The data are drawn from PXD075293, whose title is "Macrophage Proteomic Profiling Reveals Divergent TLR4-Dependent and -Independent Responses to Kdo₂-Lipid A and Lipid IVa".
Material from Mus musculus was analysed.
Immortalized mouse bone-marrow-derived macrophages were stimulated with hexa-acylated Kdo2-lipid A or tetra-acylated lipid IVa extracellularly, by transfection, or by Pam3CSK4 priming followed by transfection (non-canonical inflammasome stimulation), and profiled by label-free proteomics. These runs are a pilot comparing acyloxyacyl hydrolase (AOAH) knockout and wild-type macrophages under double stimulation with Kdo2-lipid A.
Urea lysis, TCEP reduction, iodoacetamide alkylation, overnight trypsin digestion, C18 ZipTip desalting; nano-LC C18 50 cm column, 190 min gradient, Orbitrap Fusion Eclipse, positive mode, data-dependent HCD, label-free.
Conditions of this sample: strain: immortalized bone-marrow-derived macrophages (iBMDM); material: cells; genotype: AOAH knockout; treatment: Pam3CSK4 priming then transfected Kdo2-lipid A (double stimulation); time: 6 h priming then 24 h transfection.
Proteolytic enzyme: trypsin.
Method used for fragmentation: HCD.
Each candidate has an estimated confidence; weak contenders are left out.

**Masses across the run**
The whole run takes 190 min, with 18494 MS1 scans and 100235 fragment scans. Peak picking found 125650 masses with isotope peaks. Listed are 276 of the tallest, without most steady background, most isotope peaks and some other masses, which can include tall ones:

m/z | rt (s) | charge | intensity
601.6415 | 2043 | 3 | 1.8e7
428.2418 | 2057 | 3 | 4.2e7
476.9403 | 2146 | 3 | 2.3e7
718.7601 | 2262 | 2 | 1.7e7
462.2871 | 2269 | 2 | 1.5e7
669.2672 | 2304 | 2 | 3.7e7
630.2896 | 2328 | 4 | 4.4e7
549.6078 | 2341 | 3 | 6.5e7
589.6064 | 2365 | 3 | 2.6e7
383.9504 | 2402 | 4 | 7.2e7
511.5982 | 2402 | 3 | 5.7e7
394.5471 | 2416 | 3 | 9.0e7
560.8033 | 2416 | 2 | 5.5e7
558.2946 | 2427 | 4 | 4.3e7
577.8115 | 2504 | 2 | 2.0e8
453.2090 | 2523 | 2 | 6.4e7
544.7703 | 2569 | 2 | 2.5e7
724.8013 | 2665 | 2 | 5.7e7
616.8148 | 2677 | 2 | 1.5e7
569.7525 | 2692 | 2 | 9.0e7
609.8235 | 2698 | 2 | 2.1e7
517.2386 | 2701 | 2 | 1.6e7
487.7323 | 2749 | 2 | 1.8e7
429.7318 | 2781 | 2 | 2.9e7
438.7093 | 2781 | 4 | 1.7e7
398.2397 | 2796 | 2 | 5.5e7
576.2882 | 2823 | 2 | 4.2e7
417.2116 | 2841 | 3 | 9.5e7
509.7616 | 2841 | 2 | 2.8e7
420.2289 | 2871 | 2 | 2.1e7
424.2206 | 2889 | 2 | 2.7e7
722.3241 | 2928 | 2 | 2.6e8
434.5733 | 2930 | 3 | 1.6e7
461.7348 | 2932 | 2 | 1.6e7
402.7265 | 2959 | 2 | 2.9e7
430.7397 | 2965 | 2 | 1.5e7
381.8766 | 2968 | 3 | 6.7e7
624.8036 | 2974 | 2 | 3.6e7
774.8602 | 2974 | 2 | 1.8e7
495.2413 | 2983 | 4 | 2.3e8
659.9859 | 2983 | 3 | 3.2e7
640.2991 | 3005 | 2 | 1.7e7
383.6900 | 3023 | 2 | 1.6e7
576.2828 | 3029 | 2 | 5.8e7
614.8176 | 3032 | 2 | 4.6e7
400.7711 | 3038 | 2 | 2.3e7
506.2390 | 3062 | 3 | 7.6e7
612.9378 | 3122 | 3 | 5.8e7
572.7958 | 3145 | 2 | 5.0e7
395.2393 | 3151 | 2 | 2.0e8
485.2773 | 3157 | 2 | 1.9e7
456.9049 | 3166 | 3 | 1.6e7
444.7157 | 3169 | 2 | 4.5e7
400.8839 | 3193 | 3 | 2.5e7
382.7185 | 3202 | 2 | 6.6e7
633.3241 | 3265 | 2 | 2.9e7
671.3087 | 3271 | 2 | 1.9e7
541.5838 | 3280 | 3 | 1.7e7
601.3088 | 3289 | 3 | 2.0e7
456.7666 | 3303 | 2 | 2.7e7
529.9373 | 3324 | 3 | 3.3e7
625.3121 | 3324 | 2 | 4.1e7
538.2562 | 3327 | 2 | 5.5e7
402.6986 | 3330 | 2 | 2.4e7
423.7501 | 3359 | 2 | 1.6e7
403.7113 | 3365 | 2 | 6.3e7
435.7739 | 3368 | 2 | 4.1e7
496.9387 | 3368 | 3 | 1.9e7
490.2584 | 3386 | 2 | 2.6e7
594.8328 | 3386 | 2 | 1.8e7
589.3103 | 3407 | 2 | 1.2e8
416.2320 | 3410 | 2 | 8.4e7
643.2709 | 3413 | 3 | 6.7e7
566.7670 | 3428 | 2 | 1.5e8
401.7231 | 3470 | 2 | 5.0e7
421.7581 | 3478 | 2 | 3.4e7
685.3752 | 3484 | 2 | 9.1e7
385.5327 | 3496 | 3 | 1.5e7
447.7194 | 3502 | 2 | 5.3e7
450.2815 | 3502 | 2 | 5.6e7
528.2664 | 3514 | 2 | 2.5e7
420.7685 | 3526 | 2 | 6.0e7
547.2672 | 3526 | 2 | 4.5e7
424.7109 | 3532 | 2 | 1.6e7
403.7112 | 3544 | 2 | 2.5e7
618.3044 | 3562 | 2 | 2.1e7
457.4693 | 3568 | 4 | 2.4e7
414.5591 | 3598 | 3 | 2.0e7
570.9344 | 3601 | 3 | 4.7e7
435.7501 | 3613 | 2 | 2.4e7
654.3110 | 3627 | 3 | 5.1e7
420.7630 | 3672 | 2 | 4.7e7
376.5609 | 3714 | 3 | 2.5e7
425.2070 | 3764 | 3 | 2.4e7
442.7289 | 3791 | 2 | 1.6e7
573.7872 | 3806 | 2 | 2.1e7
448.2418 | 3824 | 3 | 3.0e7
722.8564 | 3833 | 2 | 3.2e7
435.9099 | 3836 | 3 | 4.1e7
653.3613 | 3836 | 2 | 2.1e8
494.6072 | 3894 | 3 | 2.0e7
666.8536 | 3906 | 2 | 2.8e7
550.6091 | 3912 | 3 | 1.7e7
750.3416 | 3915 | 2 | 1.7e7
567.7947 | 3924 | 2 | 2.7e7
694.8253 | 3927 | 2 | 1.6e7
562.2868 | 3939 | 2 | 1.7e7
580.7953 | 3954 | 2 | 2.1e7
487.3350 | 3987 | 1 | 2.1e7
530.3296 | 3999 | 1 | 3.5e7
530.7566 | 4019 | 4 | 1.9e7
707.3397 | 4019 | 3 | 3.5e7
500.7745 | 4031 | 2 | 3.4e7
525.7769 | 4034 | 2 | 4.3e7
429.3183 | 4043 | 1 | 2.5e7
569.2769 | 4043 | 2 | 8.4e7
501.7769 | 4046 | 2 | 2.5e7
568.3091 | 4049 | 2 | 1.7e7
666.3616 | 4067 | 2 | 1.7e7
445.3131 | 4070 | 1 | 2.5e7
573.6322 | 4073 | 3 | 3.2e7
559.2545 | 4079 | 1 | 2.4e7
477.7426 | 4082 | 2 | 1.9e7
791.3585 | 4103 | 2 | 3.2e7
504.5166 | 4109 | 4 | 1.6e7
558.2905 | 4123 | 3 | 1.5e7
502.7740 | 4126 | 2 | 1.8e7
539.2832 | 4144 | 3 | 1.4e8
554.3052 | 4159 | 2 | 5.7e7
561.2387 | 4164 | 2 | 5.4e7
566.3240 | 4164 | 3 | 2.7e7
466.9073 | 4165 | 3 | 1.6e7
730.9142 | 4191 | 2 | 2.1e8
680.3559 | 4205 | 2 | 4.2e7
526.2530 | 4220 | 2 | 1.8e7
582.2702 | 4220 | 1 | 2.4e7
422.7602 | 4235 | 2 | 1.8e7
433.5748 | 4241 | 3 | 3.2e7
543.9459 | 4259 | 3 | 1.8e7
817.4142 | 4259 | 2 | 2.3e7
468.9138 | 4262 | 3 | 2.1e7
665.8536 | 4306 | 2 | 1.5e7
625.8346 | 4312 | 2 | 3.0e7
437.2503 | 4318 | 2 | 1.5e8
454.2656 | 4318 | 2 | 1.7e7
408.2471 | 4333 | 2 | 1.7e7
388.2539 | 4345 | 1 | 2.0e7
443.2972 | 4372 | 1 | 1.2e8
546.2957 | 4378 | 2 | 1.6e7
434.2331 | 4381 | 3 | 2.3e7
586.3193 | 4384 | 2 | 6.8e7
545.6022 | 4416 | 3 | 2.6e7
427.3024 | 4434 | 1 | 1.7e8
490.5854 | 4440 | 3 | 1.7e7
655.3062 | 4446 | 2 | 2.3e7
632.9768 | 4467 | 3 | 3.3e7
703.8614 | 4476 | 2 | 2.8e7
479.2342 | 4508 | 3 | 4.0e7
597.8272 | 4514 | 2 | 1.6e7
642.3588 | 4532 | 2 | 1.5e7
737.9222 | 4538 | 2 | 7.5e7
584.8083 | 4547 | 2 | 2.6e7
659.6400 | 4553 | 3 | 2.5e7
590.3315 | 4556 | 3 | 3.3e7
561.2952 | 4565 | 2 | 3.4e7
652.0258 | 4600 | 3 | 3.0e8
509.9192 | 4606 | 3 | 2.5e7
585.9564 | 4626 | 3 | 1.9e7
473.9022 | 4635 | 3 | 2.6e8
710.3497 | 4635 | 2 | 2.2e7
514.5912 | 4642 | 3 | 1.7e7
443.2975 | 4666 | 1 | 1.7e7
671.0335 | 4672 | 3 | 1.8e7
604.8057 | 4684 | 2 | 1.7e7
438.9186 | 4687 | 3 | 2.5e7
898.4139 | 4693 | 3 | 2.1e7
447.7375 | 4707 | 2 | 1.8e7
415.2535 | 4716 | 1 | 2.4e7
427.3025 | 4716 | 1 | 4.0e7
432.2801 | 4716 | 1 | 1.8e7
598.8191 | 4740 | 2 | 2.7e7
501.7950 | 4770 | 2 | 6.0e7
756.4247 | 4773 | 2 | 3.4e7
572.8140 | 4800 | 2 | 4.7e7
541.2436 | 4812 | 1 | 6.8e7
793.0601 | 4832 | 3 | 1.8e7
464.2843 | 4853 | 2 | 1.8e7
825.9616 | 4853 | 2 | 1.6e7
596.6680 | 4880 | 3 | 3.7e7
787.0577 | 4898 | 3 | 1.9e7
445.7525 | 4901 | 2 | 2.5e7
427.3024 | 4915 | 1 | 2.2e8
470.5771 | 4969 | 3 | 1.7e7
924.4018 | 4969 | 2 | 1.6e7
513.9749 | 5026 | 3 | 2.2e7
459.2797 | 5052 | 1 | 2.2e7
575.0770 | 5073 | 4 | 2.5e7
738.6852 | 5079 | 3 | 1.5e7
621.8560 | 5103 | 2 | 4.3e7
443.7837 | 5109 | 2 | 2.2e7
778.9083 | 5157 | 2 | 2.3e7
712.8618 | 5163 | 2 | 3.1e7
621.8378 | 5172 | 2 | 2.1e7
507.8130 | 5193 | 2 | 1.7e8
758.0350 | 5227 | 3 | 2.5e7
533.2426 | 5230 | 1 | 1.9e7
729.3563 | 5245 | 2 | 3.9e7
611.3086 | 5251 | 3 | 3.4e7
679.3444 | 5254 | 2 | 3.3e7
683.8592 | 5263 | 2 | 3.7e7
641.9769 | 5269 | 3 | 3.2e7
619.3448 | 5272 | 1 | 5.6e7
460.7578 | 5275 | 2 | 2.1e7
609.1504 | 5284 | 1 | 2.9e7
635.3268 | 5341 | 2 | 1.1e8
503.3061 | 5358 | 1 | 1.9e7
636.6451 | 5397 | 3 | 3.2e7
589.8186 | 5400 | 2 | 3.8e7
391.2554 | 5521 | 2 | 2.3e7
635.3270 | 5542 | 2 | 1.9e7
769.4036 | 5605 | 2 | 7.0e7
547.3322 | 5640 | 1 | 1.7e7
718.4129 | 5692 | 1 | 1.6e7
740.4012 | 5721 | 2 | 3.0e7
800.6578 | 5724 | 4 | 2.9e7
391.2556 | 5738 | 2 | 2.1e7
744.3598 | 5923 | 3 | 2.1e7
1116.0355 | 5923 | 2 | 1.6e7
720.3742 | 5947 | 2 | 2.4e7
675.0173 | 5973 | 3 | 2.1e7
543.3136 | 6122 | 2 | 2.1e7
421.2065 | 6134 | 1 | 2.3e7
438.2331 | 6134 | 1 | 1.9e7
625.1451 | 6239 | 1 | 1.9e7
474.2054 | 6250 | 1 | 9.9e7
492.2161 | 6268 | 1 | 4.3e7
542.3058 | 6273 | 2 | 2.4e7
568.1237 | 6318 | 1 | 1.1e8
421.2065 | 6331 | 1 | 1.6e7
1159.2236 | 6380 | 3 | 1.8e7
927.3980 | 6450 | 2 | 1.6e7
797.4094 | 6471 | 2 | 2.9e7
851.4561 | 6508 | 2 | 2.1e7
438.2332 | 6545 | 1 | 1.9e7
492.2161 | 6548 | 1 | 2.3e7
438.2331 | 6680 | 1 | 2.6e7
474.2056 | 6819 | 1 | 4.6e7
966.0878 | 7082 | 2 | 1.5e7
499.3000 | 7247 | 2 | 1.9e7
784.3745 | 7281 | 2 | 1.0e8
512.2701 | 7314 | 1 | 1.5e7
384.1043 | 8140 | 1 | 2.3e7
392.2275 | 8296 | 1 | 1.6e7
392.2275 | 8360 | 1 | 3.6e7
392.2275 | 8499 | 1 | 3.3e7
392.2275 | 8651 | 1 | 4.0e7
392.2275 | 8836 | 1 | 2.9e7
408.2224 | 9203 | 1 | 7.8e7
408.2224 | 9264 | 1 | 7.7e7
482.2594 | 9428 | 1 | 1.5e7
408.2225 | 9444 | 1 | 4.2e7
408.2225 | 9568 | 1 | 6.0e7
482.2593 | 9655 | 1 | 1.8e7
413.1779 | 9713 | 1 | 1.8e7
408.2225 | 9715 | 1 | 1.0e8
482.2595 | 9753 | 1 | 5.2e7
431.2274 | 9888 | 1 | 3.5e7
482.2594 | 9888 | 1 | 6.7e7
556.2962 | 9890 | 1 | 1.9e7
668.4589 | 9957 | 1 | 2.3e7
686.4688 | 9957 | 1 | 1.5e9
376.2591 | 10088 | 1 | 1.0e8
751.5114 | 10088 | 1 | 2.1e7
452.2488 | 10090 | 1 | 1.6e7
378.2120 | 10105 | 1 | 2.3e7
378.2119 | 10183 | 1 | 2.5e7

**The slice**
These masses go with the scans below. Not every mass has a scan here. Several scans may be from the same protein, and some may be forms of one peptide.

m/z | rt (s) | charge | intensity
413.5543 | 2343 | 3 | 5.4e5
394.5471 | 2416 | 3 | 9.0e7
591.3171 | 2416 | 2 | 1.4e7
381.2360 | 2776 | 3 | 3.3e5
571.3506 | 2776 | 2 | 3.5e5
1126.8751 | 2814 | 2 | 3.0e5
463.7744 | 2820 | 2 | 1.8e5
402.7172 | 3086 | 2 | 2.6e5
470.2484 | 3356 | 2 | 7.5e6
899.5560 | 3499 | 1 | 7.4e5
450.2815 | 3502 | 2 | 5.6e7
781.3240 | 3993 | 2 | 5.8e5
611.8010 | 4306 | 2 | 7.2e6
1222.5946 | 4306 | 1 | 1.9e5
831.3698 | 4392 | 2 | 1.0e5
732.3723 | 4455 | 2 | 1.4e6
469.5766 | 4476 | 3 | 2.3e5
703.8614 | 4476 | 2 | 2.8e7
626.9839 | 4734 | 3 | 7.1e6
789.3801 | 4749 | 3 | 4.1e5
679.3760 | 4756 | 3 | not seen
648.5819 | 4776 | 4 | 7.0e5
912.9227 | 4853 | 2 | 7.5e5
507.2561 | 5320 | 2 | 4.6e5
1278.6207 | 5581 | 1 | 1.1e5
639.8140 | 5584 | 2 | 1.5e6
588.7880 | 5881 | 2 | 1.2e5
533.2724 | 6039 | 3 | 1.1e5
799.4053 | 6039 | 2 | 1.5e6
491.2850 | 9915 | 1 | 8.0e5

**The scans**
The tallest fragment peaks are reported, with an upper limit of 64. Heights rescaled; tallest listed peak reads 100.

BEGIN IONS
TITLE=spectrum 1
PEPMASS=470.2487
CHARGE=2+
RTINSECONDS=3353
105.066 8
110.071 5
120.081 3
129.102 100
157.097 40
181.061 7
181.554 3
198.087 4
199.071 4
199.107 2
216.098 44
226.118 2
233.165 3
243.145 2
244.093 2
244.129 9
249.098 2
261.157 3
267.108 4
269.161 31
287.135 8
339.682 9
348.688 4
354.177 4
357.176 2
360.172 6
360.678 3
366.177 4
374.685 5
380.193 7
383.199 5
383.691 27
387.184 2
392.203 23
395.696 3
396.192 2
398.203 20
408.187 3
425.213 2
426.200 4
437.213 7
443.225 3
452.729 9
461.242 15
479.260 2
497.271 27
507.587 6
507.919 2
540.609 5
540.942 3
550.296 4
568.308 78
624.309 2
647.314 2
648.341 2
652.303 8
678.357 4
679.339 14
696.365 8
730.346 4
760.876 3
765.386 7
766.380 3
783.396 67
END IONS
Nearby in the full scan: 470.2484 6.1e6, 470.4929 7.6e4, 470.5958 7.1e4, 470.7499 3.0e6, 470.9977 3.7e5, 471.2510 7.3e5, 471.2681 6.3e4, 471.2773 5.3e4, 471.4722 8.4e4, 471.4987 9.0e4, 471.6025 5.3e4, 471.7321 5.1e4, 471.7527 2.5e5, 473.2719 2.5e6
Identified fragments: H immonium = 110.07, a2 = 129.10, b2 = 157.10, internal SQ-18 = 198.09, internal SQ = 216.10, b3-18 = 226.12, b3 = 244.13, internal EH-18 = 249.10, internal EH = 267.11, y2 = 269.16, internal SQA = 287.14, y6-18^2+ = 339.68, y6^2+ = 348.69, b4-18 = 354.18, internal VEH = 366.18, y3-18 = 380.19, y7-18^2+ = 383.20, y7-17^2+ = 383.69, y7^2+ = 392.20, b8-18^2+ = 395.70, b8-17^2+ = 396.19, y3 = 398.20, b5-18 = 425.21, b5-17 = 426.20, internal AVEH = 437.21, b5 = 443.23, p-18^2+ = 461.24, y4-18 = 479.26, y4 = 497.27, y5-18 = 550.30, y5 = 568.31, y6-18 = 678.36, y6-17 = 679.34, y6 = 696.37, y7-18 = 765.39, y7 = 783.40
Sequences that fit:
1. GVSQAVEHI (99%)

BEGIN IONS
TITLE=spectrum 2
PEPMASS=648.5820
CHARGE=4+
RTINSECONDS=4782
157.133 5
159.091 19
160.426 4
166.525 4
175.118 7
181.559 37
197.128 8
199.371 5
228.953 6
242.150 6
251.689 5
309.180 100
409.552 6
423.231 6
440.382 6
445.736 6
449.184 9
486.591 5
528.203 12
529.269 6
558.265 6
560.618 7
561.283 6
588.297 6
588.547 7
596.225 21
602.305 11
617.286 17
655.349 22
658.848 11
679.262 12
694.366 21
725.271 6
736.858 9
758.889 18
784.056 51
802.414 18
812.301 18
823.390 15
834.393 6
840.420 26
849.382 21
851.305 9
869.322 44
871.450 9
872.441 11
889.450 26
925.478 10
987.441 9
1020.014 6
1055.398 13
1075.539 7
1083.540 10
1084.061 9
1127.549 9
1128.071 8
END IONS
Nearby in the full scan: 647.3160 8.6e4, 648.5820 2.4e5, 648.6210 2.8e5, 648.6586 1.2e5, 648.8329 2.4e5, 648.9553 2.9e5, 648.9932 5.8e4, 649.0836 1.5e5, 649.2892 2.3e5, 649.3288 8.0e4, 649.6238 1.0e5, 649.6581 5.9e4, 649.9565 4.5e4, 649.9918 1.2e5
Identified fragments: y1 = 175.12, b3 = 242.15, y8-17^2+ = 529.27, y13^3+ = 560.62, y21^4+ = 588.30, y21^4+ M+1 = 588.55, y9^2+ = 602.31, y10^2+ = 658.85, y11^2+ = 694.37, y12^2+ = 758.89, y21^3+ = 784.06, y13^2+ = 840.42, y15^2+ = 925.48, b12 = 1075.54, y19^2+ = 1083.54
Sequences that fit:
1. AAVPSGASTGIYEALELRDNDK[Carbamidomethyl]TR (15%)
2. AAVPSGASTGIYEALE[Carbamidomethyl]LRDNDKTR (10%)
3. AAVPSGASTGIYEALELRDND[Carbamidomethyl]KTR (5%)
4. AAVPSGASTGIYEALELRD[Carbamidomethyl]NDKTR (5%)

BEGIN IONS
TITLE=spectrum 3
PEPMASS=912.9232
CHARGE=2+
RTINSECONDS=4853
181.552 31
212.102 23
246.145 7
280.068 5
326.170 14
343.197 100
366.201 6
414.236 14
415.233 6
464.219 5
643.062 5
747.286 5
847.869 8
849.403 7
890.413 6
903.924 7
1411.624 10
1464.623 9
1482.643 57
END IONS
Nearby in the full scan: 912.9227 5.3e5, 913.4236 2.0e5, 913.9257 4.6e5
Identified fragments: internal PN = 212.10, y2 = 246.15, y3-17 = 326.17, y3 = 343.20, y4 = 414.24, b4 = 464.22, b8 = 849.40, p-18^2+ = 903.92, b14 = 1411.62, b15-18 = 1464.62, b15 = 1482.64
Sequences that fit:
1. YGKDATNVGDEGGFAPNI (90%)

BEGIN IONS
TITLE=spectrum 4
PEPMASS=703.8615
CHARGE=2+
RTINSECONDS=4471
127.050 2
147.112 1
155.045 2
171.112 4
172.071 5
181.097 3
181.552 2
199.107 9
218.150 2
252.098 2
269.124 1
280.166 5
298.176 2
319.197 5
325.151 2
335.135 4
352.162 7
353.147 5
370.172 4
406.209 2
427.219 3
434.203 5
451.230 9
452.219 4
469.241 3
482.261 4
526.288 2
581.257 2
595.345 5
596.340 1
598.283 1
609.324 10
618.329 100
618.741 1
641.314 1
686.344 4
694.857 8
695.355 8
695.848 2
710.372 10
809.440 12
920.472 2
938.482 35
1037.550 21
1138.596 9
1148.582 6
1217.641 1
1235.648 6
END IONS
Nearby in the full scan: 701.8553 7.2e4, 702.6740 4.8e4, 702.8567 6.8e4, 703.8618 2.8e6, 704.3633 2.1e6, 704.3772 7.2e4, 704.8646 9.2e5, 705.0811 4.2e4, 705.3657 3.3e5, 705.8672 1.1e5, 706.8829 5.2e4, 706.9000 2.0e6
Identified fragments: y1 = 147.11, b2-17 = 155.05, internal PT-28 = 171.11, b2 = 172.07, internal PT-18 = 181.10, internal PT = 199.11, y2 = 218.15, b3-17 = 252.10, b3 = 269.12, internal PTV-18 = 280.17, internal PTV = 298.18, y3 = 319.20, b4-18 = 352.16, b4-17 = 353.15, b4 = 370.17, internal PTVE = 427.22, b5-18 = 451.23, b5 = 469.24, y4 = 482.26, internal PTVEV = 526.29, b6-17 = 581.26, y5 = 595.35, b6 = 598.28, y11-18^2+ = 609.32, y11^2+ = 618.33, internal PTVEVD = 641.31, p-18^2+ = 694.86, p-18^2+ M+1 = 695.36, y6 = 710.37, y7 = 809.44, y8-18 = 920.47, y8 = 938.48, y9 = 1037.55, y10 = 1138.60, y11-18 = 1217.64, y11 = 1235.65
Sequences that fit:
1. GNPTVEVDLYTAK (99%)

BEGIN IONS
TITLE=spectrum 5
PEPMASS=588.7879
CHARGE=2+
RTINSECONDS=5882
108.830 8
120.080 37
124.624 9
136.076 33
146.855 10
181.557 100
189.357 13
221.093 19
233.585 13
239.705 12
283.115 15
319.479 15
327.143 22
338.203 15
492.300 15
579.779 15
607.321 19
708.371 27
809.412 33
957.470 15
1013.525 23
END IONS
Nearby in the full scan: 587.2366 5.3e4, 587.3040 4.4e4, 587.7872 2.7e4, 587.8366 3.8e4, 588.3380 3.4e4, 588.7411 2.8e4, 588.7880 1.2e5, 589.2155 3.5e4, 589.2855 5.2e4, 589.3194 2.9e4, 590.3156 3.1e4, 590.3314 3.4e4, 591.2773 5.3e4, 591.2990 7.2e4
Identified fragments: F immonium = 120.08, Y immonium = 136.08, b2 = 221.09, y4 = 492.30, p-18^2+ = 579.78, y5 = 607.32, y6 = 708.37, y7 = 809.41, y9 = 1013.53
Sequences that fit:
1. YGFTTDLFGR (99%)

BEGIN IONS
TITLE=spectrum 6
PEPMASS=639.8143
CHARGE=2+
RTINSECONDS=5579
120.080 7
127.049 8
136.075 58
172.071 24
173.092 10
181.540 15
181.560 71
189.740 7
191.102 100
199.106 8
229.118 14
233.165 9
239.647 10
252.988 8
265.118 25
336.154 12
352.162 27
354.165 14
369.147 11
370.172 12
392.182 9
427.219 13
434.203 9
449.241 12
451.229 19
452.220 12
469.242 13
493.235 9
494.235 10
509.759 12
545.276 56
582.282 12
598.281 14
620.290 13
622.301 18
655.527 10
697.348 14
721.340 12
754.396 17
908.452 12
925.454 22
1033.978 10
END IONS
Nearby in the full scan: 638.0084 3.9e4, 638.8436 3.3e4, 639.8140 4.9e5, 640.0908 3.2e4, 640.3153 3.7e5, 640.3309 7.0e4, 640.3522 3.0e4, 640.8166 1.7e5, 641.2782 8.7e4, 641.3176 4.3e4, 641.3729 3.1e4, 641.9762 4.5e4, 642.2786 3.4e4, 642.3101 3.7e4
Relative to scan 4, the neutral mass is about 128.09 Da lighter. Shared peaks include that scan's b2, b4, b5 and b6. Shifted by that mass: that scan's y3 to 191.10 (y2 here), y4 to 354.17 (y3 here), y6 to 582.28 (y5 here).
Identified fragments: Y immonium = 136.08, b2 = 172.07, y2-18 = 173.09, y2 = 191.10, internal PT = 199.11, internal VE = 229.12, internal YT = 265.12, y3-18 = 336.15, b4-18 = 352.16, y3 = 354.17, b4 = 370.17, internal DLY = 392.18, internal PTVE = 427.22, y4-18 = 449.24, b5-18 = 451.23, b5-17 = 452.22, b5 = 469.24, y5 = 582.28, b6 = 598.28, b7 = 697.35, b9 = 925.45
Sequences that fit:
1. GNPTVEVDLYTA (99%)

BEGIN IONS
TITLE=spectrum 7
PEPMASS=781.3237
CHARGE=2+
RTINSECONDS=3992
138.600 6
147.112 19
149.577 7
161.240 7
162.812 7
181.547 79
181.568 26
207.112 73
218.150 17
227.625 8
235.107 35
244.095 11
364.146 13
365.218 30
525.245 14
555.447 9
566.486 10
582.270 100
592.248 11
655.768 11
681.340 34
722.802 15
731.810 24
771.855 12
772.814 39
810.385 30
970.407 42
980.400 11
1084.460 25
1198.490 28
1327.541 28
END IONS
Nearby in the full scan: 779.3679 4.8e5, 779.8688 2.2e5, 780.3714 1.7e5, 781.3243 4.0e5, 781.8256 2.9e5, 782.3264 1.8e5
Identified fragments: y1 = 147.11, a2 = 207.11, y2 = 218.15, b2 = 235.11, b3 = 364.15, y3 = 365.22, y4 = 525.25, y5 = 582.27, b5 = 592.25, y11-17^2+ = 655.77, y6 = 681.34, p-17^2+ = 772.81, y7 = 810.39, y8 = 970.41, y9 = 1084.46, y10 = 1198.49, y11 = 1327.54
Sequences that fit:
1. SFENNC[Carbamidomethyl]EVGC[Carbamidomethyl]FAK (99%)

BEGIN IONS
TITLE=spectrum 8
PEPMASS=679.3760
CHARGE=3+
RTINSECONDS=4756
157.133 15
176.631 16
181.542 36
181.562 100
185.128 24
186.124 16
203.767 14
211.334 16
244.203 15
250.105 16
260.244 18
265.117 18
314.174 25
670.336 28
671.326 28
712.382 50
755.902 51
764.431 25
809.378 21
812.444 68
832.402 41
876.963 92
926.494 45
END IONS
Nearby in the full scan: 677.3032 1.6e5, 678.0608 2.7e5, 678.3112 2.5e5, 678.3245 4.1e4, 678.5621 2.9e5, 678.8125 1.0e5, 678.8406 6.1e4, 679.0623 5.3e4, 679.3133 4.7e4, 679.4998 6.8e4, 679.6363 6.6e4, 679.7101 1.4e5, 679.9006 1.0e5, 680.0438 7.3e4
Identified fragments: a2 = 157.13, b2 = 185.13, y13^2+ = 712.38, y14^2+ = 755.90, y15^2+ = 812.44, y16^2+ = 876.96, y17^2+ = 926.49
Sequences that fit:
1. ALVELSGNSPHDITSVLKR (90%)

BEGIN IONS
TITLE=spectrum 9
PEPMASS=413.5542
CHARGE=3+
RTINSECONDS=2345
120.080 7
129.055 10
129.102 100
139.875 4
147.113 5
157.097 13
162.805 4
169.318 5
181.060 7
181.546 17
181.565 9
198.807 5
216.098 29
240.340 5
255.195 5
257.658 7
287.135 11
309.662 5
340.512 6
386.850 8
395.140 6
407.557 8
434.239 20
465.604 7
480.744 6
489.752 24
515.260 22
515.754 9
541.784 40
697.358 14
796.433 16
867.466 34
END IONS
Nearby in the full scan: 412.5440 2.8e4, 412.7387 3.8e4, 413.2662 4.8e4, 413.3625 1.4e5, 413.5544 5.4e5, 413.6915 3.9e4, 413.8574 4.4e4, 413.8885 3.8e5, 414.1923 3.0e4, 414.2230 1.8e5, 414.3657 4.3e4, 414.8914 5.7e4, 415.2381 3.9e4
Identified fragments: a2 = 129.10, y1 = 147.11, b2 = 157.10, internal SQ = 216.10, internal SQA = 287.14, p-18^3+ = 407.56, y7^2+ = 434.24, b9-18^2+ = 480.74, b9^2+ = 489.75, y9^2+ = 541.78, y5 = 697.36, y6 = 796.43, y7 = 867.47
Sequences that fit:
1. GVSQAVEH[Carbamidomethyl]INK (45%)
2. GVSQAVE[Carbamidomethyl]HINK (25%)

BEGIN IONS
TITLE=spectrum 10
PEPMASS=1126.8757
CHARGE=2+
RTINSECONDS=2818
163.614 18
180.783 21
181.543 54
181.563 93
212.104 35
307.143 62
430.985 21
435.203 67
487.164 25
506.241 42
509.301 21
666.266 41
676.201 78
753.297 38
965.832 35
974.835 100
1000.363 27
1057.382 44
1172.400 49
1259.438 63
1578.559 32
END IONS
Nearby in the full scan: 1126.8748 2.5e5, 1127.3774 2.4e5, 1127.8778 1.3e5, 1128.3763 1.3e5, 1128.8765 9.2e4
Identified fragments: internal PN = 212.10, y2 = 307.14, y4 = 435.20, y5 = 506.24, y6 = 666.27, b5 = 676.20, y7 = 753.30, y18-18^2+ = 965.83, y18^2+ = 974.84, y9 = 1000.36, y10 = 1057.38, y11 = 1172.40, y12 = 1259.44
Sequences that fit:
1. [Acetyl]-M[Oxidation]DPNC[Carbamidomethyl]SC[Carbamidomethyl]ASDGSC[Carbamidomethyl]SC[Carbamidomethyl]AGAC[Carbamidomethyl]K (99%)

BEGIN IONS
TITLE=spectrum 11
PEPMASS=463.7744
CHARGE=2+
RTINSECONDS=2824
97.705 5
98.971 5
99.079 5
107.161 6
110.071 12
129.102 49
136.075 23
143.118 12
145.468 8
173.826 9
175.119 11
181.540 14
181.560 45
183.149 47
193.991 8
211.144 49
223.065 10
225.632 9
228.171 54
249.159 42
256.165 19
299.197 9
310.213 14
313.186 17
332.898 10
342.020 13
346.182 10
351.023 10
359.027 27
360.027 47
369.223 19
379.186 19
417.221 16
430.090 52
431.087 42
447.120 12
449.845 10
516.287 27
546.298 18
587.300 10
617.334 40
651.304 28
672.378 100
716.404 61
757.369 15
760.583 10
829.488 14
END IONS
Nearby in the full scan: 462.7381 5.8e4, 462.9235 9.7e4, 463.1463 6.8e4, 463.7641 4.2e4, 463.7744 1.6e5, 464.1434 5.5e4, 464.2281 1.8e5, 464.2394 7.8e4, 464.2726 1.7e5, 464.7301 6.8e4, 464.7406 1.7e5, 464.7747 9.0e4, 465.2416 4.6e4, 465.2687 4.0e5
Identified fragments: y1 = 175.12, a2 = 183.15, b2 = 211.14, b3 = 310.21, y5 = 546.30, y6 = 617.33, y7 = 716.40, y8 = 829.49
Sequences that fit:
1. PLVAGTVNR (99%)

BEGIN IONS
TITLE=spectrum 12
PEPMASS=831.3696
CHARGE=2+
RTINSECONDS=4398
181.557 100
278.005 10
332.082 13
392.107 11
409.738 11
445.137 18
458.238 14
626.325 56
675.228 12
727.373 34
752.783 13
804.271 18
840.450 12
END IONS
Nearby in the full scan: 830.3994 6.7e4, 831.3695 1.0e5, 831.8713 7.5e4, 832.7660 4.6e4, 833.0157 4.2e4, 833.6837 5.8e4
Identified fragments: b3 = 392.11, b4-18 = 445.14, y4 = 458.24, y6 = 626.33, b6-18 = 675.23, y7 = 727.37, b7-18 = 804.27, y8 = 840.45
Sequences that fit:
1. [Acetyl]-M[Oxidation]DSAETELTPAPEGR (90%)

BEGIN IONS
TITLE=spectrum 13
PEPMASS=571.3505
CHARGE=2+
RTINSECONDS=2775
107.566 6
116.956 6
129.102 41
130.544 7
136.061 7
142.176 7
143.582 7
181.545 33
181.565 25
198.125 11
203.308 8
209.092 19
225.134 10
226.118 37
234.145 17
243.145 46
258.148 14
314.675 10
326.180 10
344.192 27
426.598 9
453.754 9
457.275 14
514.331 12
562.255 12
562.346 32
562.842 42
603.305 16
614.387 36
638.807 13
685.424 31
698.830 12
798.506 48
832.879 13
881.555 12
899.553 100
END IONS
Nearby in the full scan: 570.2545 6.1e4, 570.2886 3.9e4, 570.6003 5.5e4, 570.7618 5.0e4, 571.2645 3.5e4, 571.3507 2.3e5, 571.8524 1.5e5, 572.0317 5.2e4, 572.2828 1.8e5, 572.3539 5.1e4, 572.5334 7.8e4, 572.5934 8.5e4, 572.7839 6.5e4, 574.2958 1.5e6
Identified fragments: y1-18 = 129.10, b2-18 = 225.13, b2-17 = 226.12, y2 = 234.15, b2 = 243.15, b3-18 = 326.18, b3 = 344.19, b4 = 457.28, y10^2+ = 514.33, p-18^2+ = 562.35, p-17^2+ = 562.84, y6 = 614.39, y7 = 685.42, y8 = 798.51, y9 = 899.55
Sequences that fit:
1. NKTIAPALVSK (99%)

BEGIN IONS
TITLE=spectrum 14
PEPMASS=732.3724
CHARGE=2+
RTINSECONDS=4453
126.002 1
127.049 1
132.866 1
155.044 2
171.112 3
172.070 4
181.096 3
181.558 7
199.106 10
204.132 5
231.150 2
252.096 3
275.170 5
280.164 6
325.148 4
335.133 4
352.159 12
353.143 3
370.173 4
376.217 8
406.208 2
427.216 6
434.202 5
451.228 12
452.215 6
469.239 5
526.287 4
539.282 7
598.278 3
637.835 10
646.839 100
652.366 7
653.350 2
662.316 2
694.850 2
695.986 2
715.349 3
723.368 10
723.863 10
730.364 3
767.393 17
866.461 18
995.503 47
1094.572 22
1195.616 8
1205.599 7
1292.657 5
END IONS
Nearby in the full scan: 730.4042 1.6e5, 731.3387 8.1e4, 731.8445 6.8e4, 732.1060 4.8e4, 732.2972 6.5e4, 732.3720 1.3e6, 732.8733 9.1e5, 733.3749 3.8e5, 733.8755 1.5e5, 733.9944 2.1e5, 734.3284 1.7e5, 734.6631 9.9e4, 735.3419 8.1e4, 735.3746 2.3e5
Identified fragments: nothing assigned
Sequences that fit: none found

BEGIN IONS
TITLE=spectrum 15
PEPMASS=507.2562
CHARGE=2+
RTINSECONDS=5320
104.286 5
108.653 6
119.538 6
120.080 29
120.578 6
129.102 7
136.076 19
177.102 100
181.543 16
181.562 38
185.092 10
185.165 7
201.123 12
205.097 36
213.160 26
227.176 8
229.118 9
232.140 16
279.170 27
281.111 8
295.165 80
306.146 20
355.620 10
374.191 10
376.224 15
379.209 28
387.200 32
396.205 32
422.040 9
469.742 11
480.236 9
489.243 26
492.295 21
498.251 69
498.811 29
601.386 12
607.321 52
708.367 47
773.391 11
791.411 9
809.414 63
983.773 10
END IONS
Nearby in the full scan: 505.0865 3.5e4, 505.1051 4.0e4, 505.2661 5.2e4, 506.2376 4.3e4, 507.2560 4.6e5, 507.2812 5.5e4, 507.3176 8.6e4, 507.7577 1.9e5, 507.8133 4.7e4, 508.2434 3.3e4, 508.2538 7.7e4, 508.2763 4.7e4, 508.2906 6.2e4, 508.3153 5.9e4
Against scan 5, this peptide measures about 163.06 Da lighter. Shared peaks include scan 5's y4, y5, y6 and y7.
Identified fragments: F immonium = 120.08, a2 = 177.10, internal DL-28 = 201.12, b2 = 205.10, internal DL = 229.12, y2 = 232.14, b3 = 306.15, y3 = 379.21, y7-18^2+ = 396.21, y8-18^2+ = 469.74, y4 = 492.30, p-18^2+ = 498.25, y5 = 607.32, y6 = 708.37, y7-18 = 791.41, y7 = 809.41
Sequences that fit:
1. GFTTDLFGR (99%)

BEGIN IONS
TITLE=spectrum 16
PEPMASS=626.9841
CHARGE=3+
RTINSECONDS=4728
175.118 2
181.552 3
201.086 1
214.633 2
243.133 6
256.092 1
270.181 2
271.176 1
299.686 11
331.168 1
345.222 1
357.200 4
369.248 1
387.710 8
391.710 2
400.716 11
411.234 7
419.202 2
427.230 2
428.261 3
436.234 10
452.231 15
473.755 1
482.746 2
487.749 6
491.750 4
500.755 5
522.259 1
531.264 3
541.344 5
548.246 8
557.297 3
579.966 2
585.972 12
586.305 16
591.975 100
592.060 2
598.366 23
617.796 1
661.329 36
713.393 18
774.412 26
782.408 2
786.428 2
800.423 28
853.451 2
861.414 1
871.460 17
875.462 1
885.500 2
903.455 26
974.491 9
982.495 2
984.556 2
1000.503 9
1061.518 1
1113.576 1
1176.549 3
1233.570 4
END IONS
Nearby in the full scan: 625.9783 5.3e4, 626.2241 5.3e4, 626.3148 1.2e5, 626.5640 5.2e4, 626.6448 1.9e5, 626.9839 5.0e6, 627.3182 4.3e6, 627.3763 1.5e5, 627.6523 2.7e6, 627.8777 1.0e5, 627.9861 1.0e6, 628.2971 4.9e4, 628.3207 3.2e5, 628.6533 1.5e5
Identified fragments: nothing assigned
Sequences that fit: none found

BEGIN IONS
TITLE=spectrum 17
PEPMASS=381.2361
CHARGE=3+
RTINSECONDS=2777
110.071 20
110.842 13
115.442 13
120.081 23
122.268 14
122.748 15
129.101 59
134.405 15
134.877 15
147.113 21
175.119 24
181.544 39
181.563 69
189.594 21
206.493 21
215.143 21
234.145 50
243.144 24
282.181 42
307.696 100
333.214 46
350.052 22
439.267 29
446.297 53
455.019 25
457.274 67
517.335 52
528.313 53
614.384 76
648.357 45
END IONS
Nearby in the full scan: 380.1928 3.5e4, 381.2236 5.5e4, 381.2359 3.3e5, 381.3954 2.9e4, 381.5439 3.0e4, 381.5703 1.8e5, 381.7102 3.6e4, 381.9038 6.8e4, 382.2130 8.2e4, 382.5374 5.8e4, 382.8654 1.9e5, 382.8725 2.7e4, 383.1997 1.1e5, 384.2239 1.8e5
Same neutral mass as scan 13, at another charge and at about the same time. Recurring here: scan 13's b2, b4, y2 and y6.
Identified fragments: y1-18 = 129.10, y1 = 147.11, y4-17^2+ = 215.14, y2 = 234.15, b2 = 243.14, internal IAP = 282.18, y6^2+ = 307.70, y3 = 333.21, b4-18 = 439.27, y4 = 446.30, b4 = 457.27, y5 = 517.34, b5 = 528.31, y6 = 614.38
Sequences that fit:
1. NKTIAPALVSK (99%)

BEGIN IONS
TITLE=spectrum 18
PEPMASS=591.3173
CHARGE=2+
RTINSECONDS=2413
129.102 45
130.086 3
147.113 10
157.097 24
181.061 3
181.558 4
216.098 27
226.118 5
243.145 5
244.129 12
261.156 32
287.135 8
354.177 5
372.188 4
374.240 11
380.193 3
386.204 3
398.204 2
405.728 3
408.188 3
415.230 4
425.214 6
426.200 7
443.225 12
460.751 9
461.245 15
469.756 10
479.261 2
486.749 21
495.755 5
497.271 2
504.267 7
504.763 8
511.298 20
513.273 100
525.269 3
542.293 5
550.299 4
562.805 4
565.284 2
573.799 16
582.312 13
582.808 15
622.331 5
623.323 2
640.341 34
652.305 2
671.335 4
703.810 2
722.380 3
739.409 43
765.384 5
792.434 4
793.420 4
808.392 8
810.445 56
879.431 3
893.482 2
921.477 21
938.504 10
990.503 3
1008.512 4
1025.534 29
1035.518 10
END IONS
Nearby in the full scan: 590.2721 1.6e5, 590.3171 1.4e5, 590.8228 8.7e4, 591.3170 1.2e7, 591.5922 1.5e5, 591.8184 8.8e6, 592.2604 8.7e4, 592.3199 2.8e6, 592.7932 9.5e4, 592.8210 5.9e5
Against scan 1, this peptide measures about 242.14 Da heavier. Recurring here: scan 1's b2, b3 and b5. Shifted by that mass: that scan's y2 to 511.30 (y4 here), y3 to 640.34 (y5 here), y4 to 739.41 (y6 here), y5 to 810.45 (y7 here), y6 to 938.50 (y8 here).
Identified fragments: a2 = 129.10, y1-17 = 130.09, y1 = 147.11, b2 = 157.10, internal SQ = 216.10, b3-18 = 226.12, y2-18 = 243.15, b3 = 244.13, y2 = 261.16, internal SQA = 287.14, b4-18 = 354.18, b4 = 372.19, y3 = 374.24, internal EHI = 380.19, internal VSQA = 386.20, y7^2+ = 405.73, a5 = 415.23, b5-18 = 425.21, b5-17 = 426.20, b5 = 443.23, y8-18^2+ = 460.75, b9^2+ = 461.25, y8^2+ = 469.76, internal VEHI = 479.26, y9-18^2+ = 504.27, y9-17^2+ = 504.76, y4 = 511.30, y9^2+ = 513.27, b6-17 = 525.27, b6 = 542.29, y10^2+ = 562.81, p-18^2+ = 582.31, p-17^2+ = 582.81, y5-18 = 622.33, y5 = 640.34, b7 = 671.34, y6-17 = 722.38, y6 = 739.41, y7-18 = 792.43, y7-17 = 793.42, b8 = 808.39, y7 = 810.45, a9 = 893.48, b9 = 921.48, y8 = 938.50, y9-17 = 1008.51, y9 = 1025.53, b10 = 1035.52
Sequences that fit:
1. GVSQAVEHINK (99%)

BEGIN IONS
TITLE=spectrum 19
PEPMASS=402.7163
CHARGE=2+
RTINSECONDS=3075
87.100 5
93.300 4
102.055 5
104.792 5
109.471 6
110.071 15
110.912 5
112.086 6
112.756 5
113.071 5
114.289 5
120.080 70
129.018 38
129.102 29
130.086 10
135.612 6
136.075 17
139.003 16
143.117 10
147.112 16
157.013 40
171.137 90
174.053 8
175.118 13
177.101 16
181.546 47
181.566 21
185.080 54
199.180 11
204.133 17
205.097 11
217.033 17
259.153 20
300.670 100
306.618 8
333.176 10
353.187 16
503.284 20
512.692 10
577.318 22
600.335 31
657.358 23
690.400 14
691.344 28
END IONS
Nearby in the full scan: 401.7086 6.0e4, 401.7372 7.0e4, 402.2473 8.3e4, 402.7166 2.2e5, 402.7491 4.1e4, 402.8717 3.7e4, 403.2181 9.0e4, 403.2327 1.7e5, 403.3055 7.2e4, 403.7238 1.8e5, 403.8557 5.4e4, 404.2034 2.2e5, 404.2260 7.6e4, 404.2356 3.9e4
Identified fragments: E immonium = 102.06, F immonium = 120.08, y1-18 = 129.10, y1-17 = 130.09, y1 = 147.11, a2 = 177.10, y2 = 204.13, b2 = 205.10, y6^2+ = 300.67, y3 = 333.18, y5 = 503.28, y6 = 600.34, y7 = 657.36
Sequences that fit:
1. FGPGIEGK (99%)

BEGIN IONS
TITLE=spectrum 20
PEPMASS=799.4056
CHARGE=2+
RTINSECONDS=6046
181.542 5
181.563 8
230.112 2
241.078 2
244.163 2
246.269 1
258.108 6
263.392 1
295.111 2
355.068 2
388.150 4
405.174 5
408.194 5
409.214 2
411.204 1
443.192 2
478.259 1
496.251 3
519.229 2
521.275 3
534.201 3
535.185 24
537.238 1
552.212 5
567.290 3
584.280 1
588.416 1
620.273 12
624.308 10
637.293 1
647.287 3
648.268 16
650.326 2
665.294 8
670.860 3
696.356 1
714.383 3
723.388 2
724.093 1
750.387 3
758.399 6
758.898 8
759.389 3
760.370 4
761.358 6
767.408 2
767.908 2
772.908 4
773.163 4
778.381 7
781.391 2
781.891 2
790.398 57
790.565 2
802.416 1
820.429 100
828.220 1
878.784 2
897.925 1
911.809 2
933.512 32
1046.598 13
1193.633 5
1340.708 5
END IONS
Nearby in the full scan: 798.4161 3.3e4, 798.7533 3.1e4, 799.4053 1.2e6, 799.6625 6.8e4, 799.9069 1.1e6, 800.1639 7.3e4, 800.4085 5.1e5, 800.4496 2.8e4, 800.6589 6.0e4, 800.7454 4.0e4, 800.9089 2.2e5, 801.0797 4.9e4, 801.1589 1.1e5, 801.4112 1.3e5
Identified fragments: a2 = 230.11, b2-17 = 241.08, b2 = 258.11, internal FM[Oxidation] = 295.11, b3-17 = 388.15, b3 = 405.17, internal FM[Oxidation]I = 408.19, y3 = 409.21, y4 = 496.25, internal FM[Oxidation]IL = 521.28, b4-18 = 534.20, b4-17 = 535.19, internal EFM[Oxidation]I = 537.24, b4 = 552.21, y5 = 567.29, y6 = 624.31, b5-18 = 647.29, b5-17 = 648.27, b5 = 665.29, y12^2+ = 670.86, b6-64 = 714.38, a6 = 750.39, b6-18 = 760.37, b6-17 = 761.36, p-64^2+ = 767.41, p-64^2+ M+1 = 767.91, b6 = 778.38, p-18^2+ = 790.40, y8-18 = 802.42, y8 = 820.43, y9 = 933.51, y10 = 1046.60, y11 = 1193.63, y12 = 1340.71
Sequences that fit:
1. QEFM[Oxidation]ILPVGASSFR (99%)

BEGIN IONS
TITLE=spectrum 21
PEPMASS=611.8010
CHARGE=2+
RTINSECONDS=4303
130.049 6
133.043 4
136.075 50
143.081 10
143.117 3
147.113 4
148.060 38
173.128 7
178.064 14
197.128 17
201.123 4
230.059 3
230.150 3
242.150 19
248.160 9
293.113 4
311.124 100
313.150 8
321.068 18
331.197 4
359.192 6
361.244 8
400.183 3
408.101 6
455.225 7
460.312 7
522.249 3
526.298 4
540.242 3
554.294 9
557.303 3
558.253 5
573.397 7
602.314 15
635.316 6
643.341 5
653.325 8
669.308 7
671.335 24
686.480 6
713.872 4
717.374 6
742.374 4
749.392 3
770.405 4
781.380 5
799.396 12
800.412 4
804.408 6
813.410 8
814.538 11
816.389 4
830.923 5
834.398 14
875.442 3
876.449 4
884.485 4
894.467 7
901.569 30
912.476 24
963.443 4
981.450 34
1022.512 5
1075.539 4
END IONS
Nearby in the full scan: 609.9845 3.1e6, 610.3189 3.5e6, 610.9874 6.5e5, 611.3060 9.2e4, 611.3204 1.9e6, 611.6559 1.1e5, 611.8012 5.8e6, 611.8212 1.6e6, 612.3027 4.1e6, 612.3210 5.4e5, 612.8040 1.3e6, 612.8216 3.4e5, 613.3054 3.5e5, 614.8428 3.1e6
Identified fragments: y1-18 = 130.05, Y immonium = 136.08, b2 = 143.08, y1 = 148.06, internal VP = 197.13, b3 = 242.15, y2-18 = 293.11, y2 = 311.12, internal PSGA = 313.15, internal STGI = 359.19, internal PSGAS = 400.18, a7 = 526.30, b7 = 554.29, y6 = 669.31, b9 = 742.37, b10-18 = 781.38, b10 = 799.40, a11 = 884.49, b11-18 = 894.47, b11 = 912.48, y10-18 = 963.44, y10 = 981.45, b12 = 1075.54
Sequences that fit:
1. AAVPSGASTGIYE (99%)

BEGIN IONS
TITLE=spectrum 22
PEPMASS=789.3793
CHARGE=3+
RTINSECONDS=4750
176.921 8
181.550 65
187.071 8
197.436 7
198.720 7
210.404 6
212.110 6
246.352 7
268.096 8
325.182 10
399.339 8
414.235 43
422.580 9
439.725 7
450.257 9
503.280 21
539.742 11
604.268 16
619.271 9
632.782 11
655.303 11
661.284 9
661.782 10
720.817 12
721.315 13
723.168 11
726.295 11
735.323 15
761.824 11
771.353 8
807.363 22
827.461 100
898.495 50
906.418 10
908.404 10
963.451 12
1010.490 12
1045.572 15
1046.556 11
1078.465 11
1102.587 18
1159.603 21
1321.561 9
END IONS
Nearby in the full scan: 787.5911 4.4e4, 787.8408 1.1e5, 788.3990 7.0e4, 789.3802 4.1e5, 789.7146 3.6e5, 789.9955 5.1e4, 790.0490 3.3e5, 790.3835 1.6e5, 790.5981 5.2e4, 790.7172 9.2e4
Identified fragments: internal DA = 187.07, y7^2+ = 414.24, y4 = 503.28, b10^2+ = 539.74, b11^2+ = 604.27, b12^2+ = 632.78, b13^2+ = 661.28, b13^2+ M+1 = 661.78, b14-17^2+ = 726.30, b15-17^2+ = 761.82, b7 = 807.36, y7 = 827.46, y8 = 898.50, b8 = 906.42, b9 = 963.45, y9 = 1045.57, b10 = 1078.47, y10 = 1102.59, y11 = 1159.60, b13 = 1321.56
Sequences that fit:
1. [Carbamidomethyl]-YGKDATNVGDEGGFAPNILENK (25%)
2. YGK[Carbamidomethyl]DATNVGDEGGFAPNILENK (10%)

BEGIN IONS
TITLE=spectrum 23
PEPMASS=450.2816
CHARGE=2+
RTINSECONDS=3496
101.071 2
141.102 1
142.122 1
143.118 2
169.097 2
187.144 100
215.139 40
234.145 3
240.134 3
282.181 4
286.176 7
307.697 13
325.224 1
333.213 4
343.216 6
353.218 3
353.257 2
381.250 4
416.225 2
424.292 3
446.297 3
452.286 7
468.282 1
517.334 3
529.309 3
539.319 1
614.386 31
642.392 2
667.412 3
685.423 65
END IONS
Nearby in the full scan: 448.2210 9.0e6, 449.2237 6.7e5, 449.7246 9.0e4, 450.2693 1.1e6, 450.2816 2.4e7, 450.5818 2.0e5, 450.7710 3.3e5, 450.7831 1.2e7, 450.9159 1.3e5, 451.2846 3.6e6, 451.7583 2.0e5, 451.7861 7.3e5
Relative to scan 13, the neutral mass is about 242.14 Da lighter. The peaks in common include that scan's y2, y6 and y7. Moved by the same mass: scan 13's b4 to 215.14 (b2 here).
Identified fragments: internal AP-28 = 141.10, internal AP = 169.10, a2 = 187.14, b2 = 215.14, y2 = 234.15, internal APA = 240.13, internal IAP = 282.18, b3 = 286.18, y6^2+ = 307.70, y3 = 333.21, y7^2+ = 343.22, internal IAPA = 353.22, internal PALV = 381.25, y4 = 446.30, internal PALVS = 468.28, y5 = 517.33, y6 = 614.39, y7-18 = 667.41, y7 = 685.42
Sequences that fit:
1. TIAPALVSK (99%)

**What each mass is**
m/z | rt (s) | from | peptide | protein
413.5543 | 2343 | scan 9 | GVSQAVEH[Carbamidomethyl]INK (only a guess) | Eno1, if the peptide is right
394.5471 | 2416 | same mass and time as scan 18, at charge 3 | GVSQAVEHINK | Eno1
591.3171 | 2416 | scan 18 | GVSQAVEHINK | Eno1
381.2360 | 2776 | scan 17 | NKTIAPALVSK | Eno1
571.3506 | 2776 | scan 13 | NKTIAPALVSK | Eno1
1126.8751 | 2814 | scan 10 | [Acetyl]-M[Oxidation]DPNC[Carbamidomethyl]SC[Carbamidomethyl]ASDGSC[Carbamidomethyl]SC[Carbamidomethyl]AGAC[Carbamidomethyl]K | Mt2
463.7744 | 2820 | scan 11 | PLVAGTVNR | Eif6
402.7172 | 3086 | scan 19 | FGPGIEGK | Flnb
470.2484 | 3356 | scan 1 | GVSQAVEHI | Eno1
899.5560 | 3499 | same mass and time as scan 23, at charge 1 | TIAPALVSK | Eno1
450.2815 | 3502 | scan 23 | TIAPALVSK | Eno1
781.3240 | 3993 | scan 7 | SFENNC[Carbamidomethyl]EVGC[Carbamidomethyl]FAK | Eif6
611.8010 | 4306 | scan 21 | AAVPSGASTGIYE | Eno1 (or a close relative)
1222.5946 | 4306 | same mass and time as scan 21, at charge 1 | AAVPSGASTGIYE | Eno1 (or a close relative)
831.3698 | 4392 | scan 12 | [Acetyl]-M[Oxidation]DSAETELTPAPEGR | Gmip
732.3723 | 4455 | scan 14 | unlabelled | -
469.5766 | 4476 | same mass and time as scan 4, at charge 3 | GNPTVEVDLYTAK | Eno1 (or a close relative)
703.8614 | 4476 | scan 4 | GNPTVEVDLYTAK | Eno1 (or a close relative)
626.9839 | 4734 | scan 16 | unlabelled | -
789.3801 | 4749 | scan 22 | [Carbamidomethyl]-YGKDATNVGDEGGFAPNILENK (only a guess) | Eno1, if the peptide is right
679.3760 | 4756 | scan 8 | ALVELSGNSPHDITSVLKR | Gmip
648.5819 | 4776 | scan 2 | AAVPSGASTGIYEALELRDNDK[Carbamidomethyl]TR (only a guess) | Eno1, if the peptide is right
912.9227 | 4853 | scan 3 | YGKDATNVGDEGGFAPNI | Eno1 (or a close relative)
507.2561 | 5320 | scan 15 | GFTTDLFGR | Hnrnpf
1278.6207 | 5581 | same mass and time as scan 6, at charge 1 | GNPTVEVDLYTA | Eno1 (or a close relative)
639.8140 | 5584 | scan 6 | GNPTVEVDLYTA | Eno1 (or a close relative)
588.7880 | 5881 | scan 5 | YGFTTDLFGR | Hnrnpf
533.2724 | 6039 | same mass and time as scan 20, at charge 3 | QEFM[Oxidation]ILPVGASSFR | Eno1
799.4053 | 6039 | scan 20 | QEFM[Oxidation]ILPVGASSFR | Eno1
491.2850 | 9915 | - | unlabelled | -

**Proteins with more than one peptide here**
- Scans 1, 3, 4, 6, 13, 17, 18, 20, 21 and 23: 9 peptides of Alpha-enolase (Eno1, P17182). These scans cover residues 16-28, 33-45, 61-80, 166-179 and 200-217 of its 434 residues. 4 of the peptides could also come from a close relative. Scans 2, 9 and 22 may belong here too.
- Scans 5 and 15: 2 peptides of Heterogeneous nuclear ribonucleoprotein F (Hnrnpf, Q9Z2X1). These scans cover residues 253-262 of its 415 residues.
- Scans 7 and 11: 2 peptides of Eukaryotic translation initiation factor 6 (Eif6, O55135). These scans cover residues 6-18 and 180-188 of its 245 residues.
- Scans 8 and 12: 2 peptides of GEM-interacting protein (Gmip, Q6PGG2). These scans cover residues 1-15 and 606-624 of its 971 residues.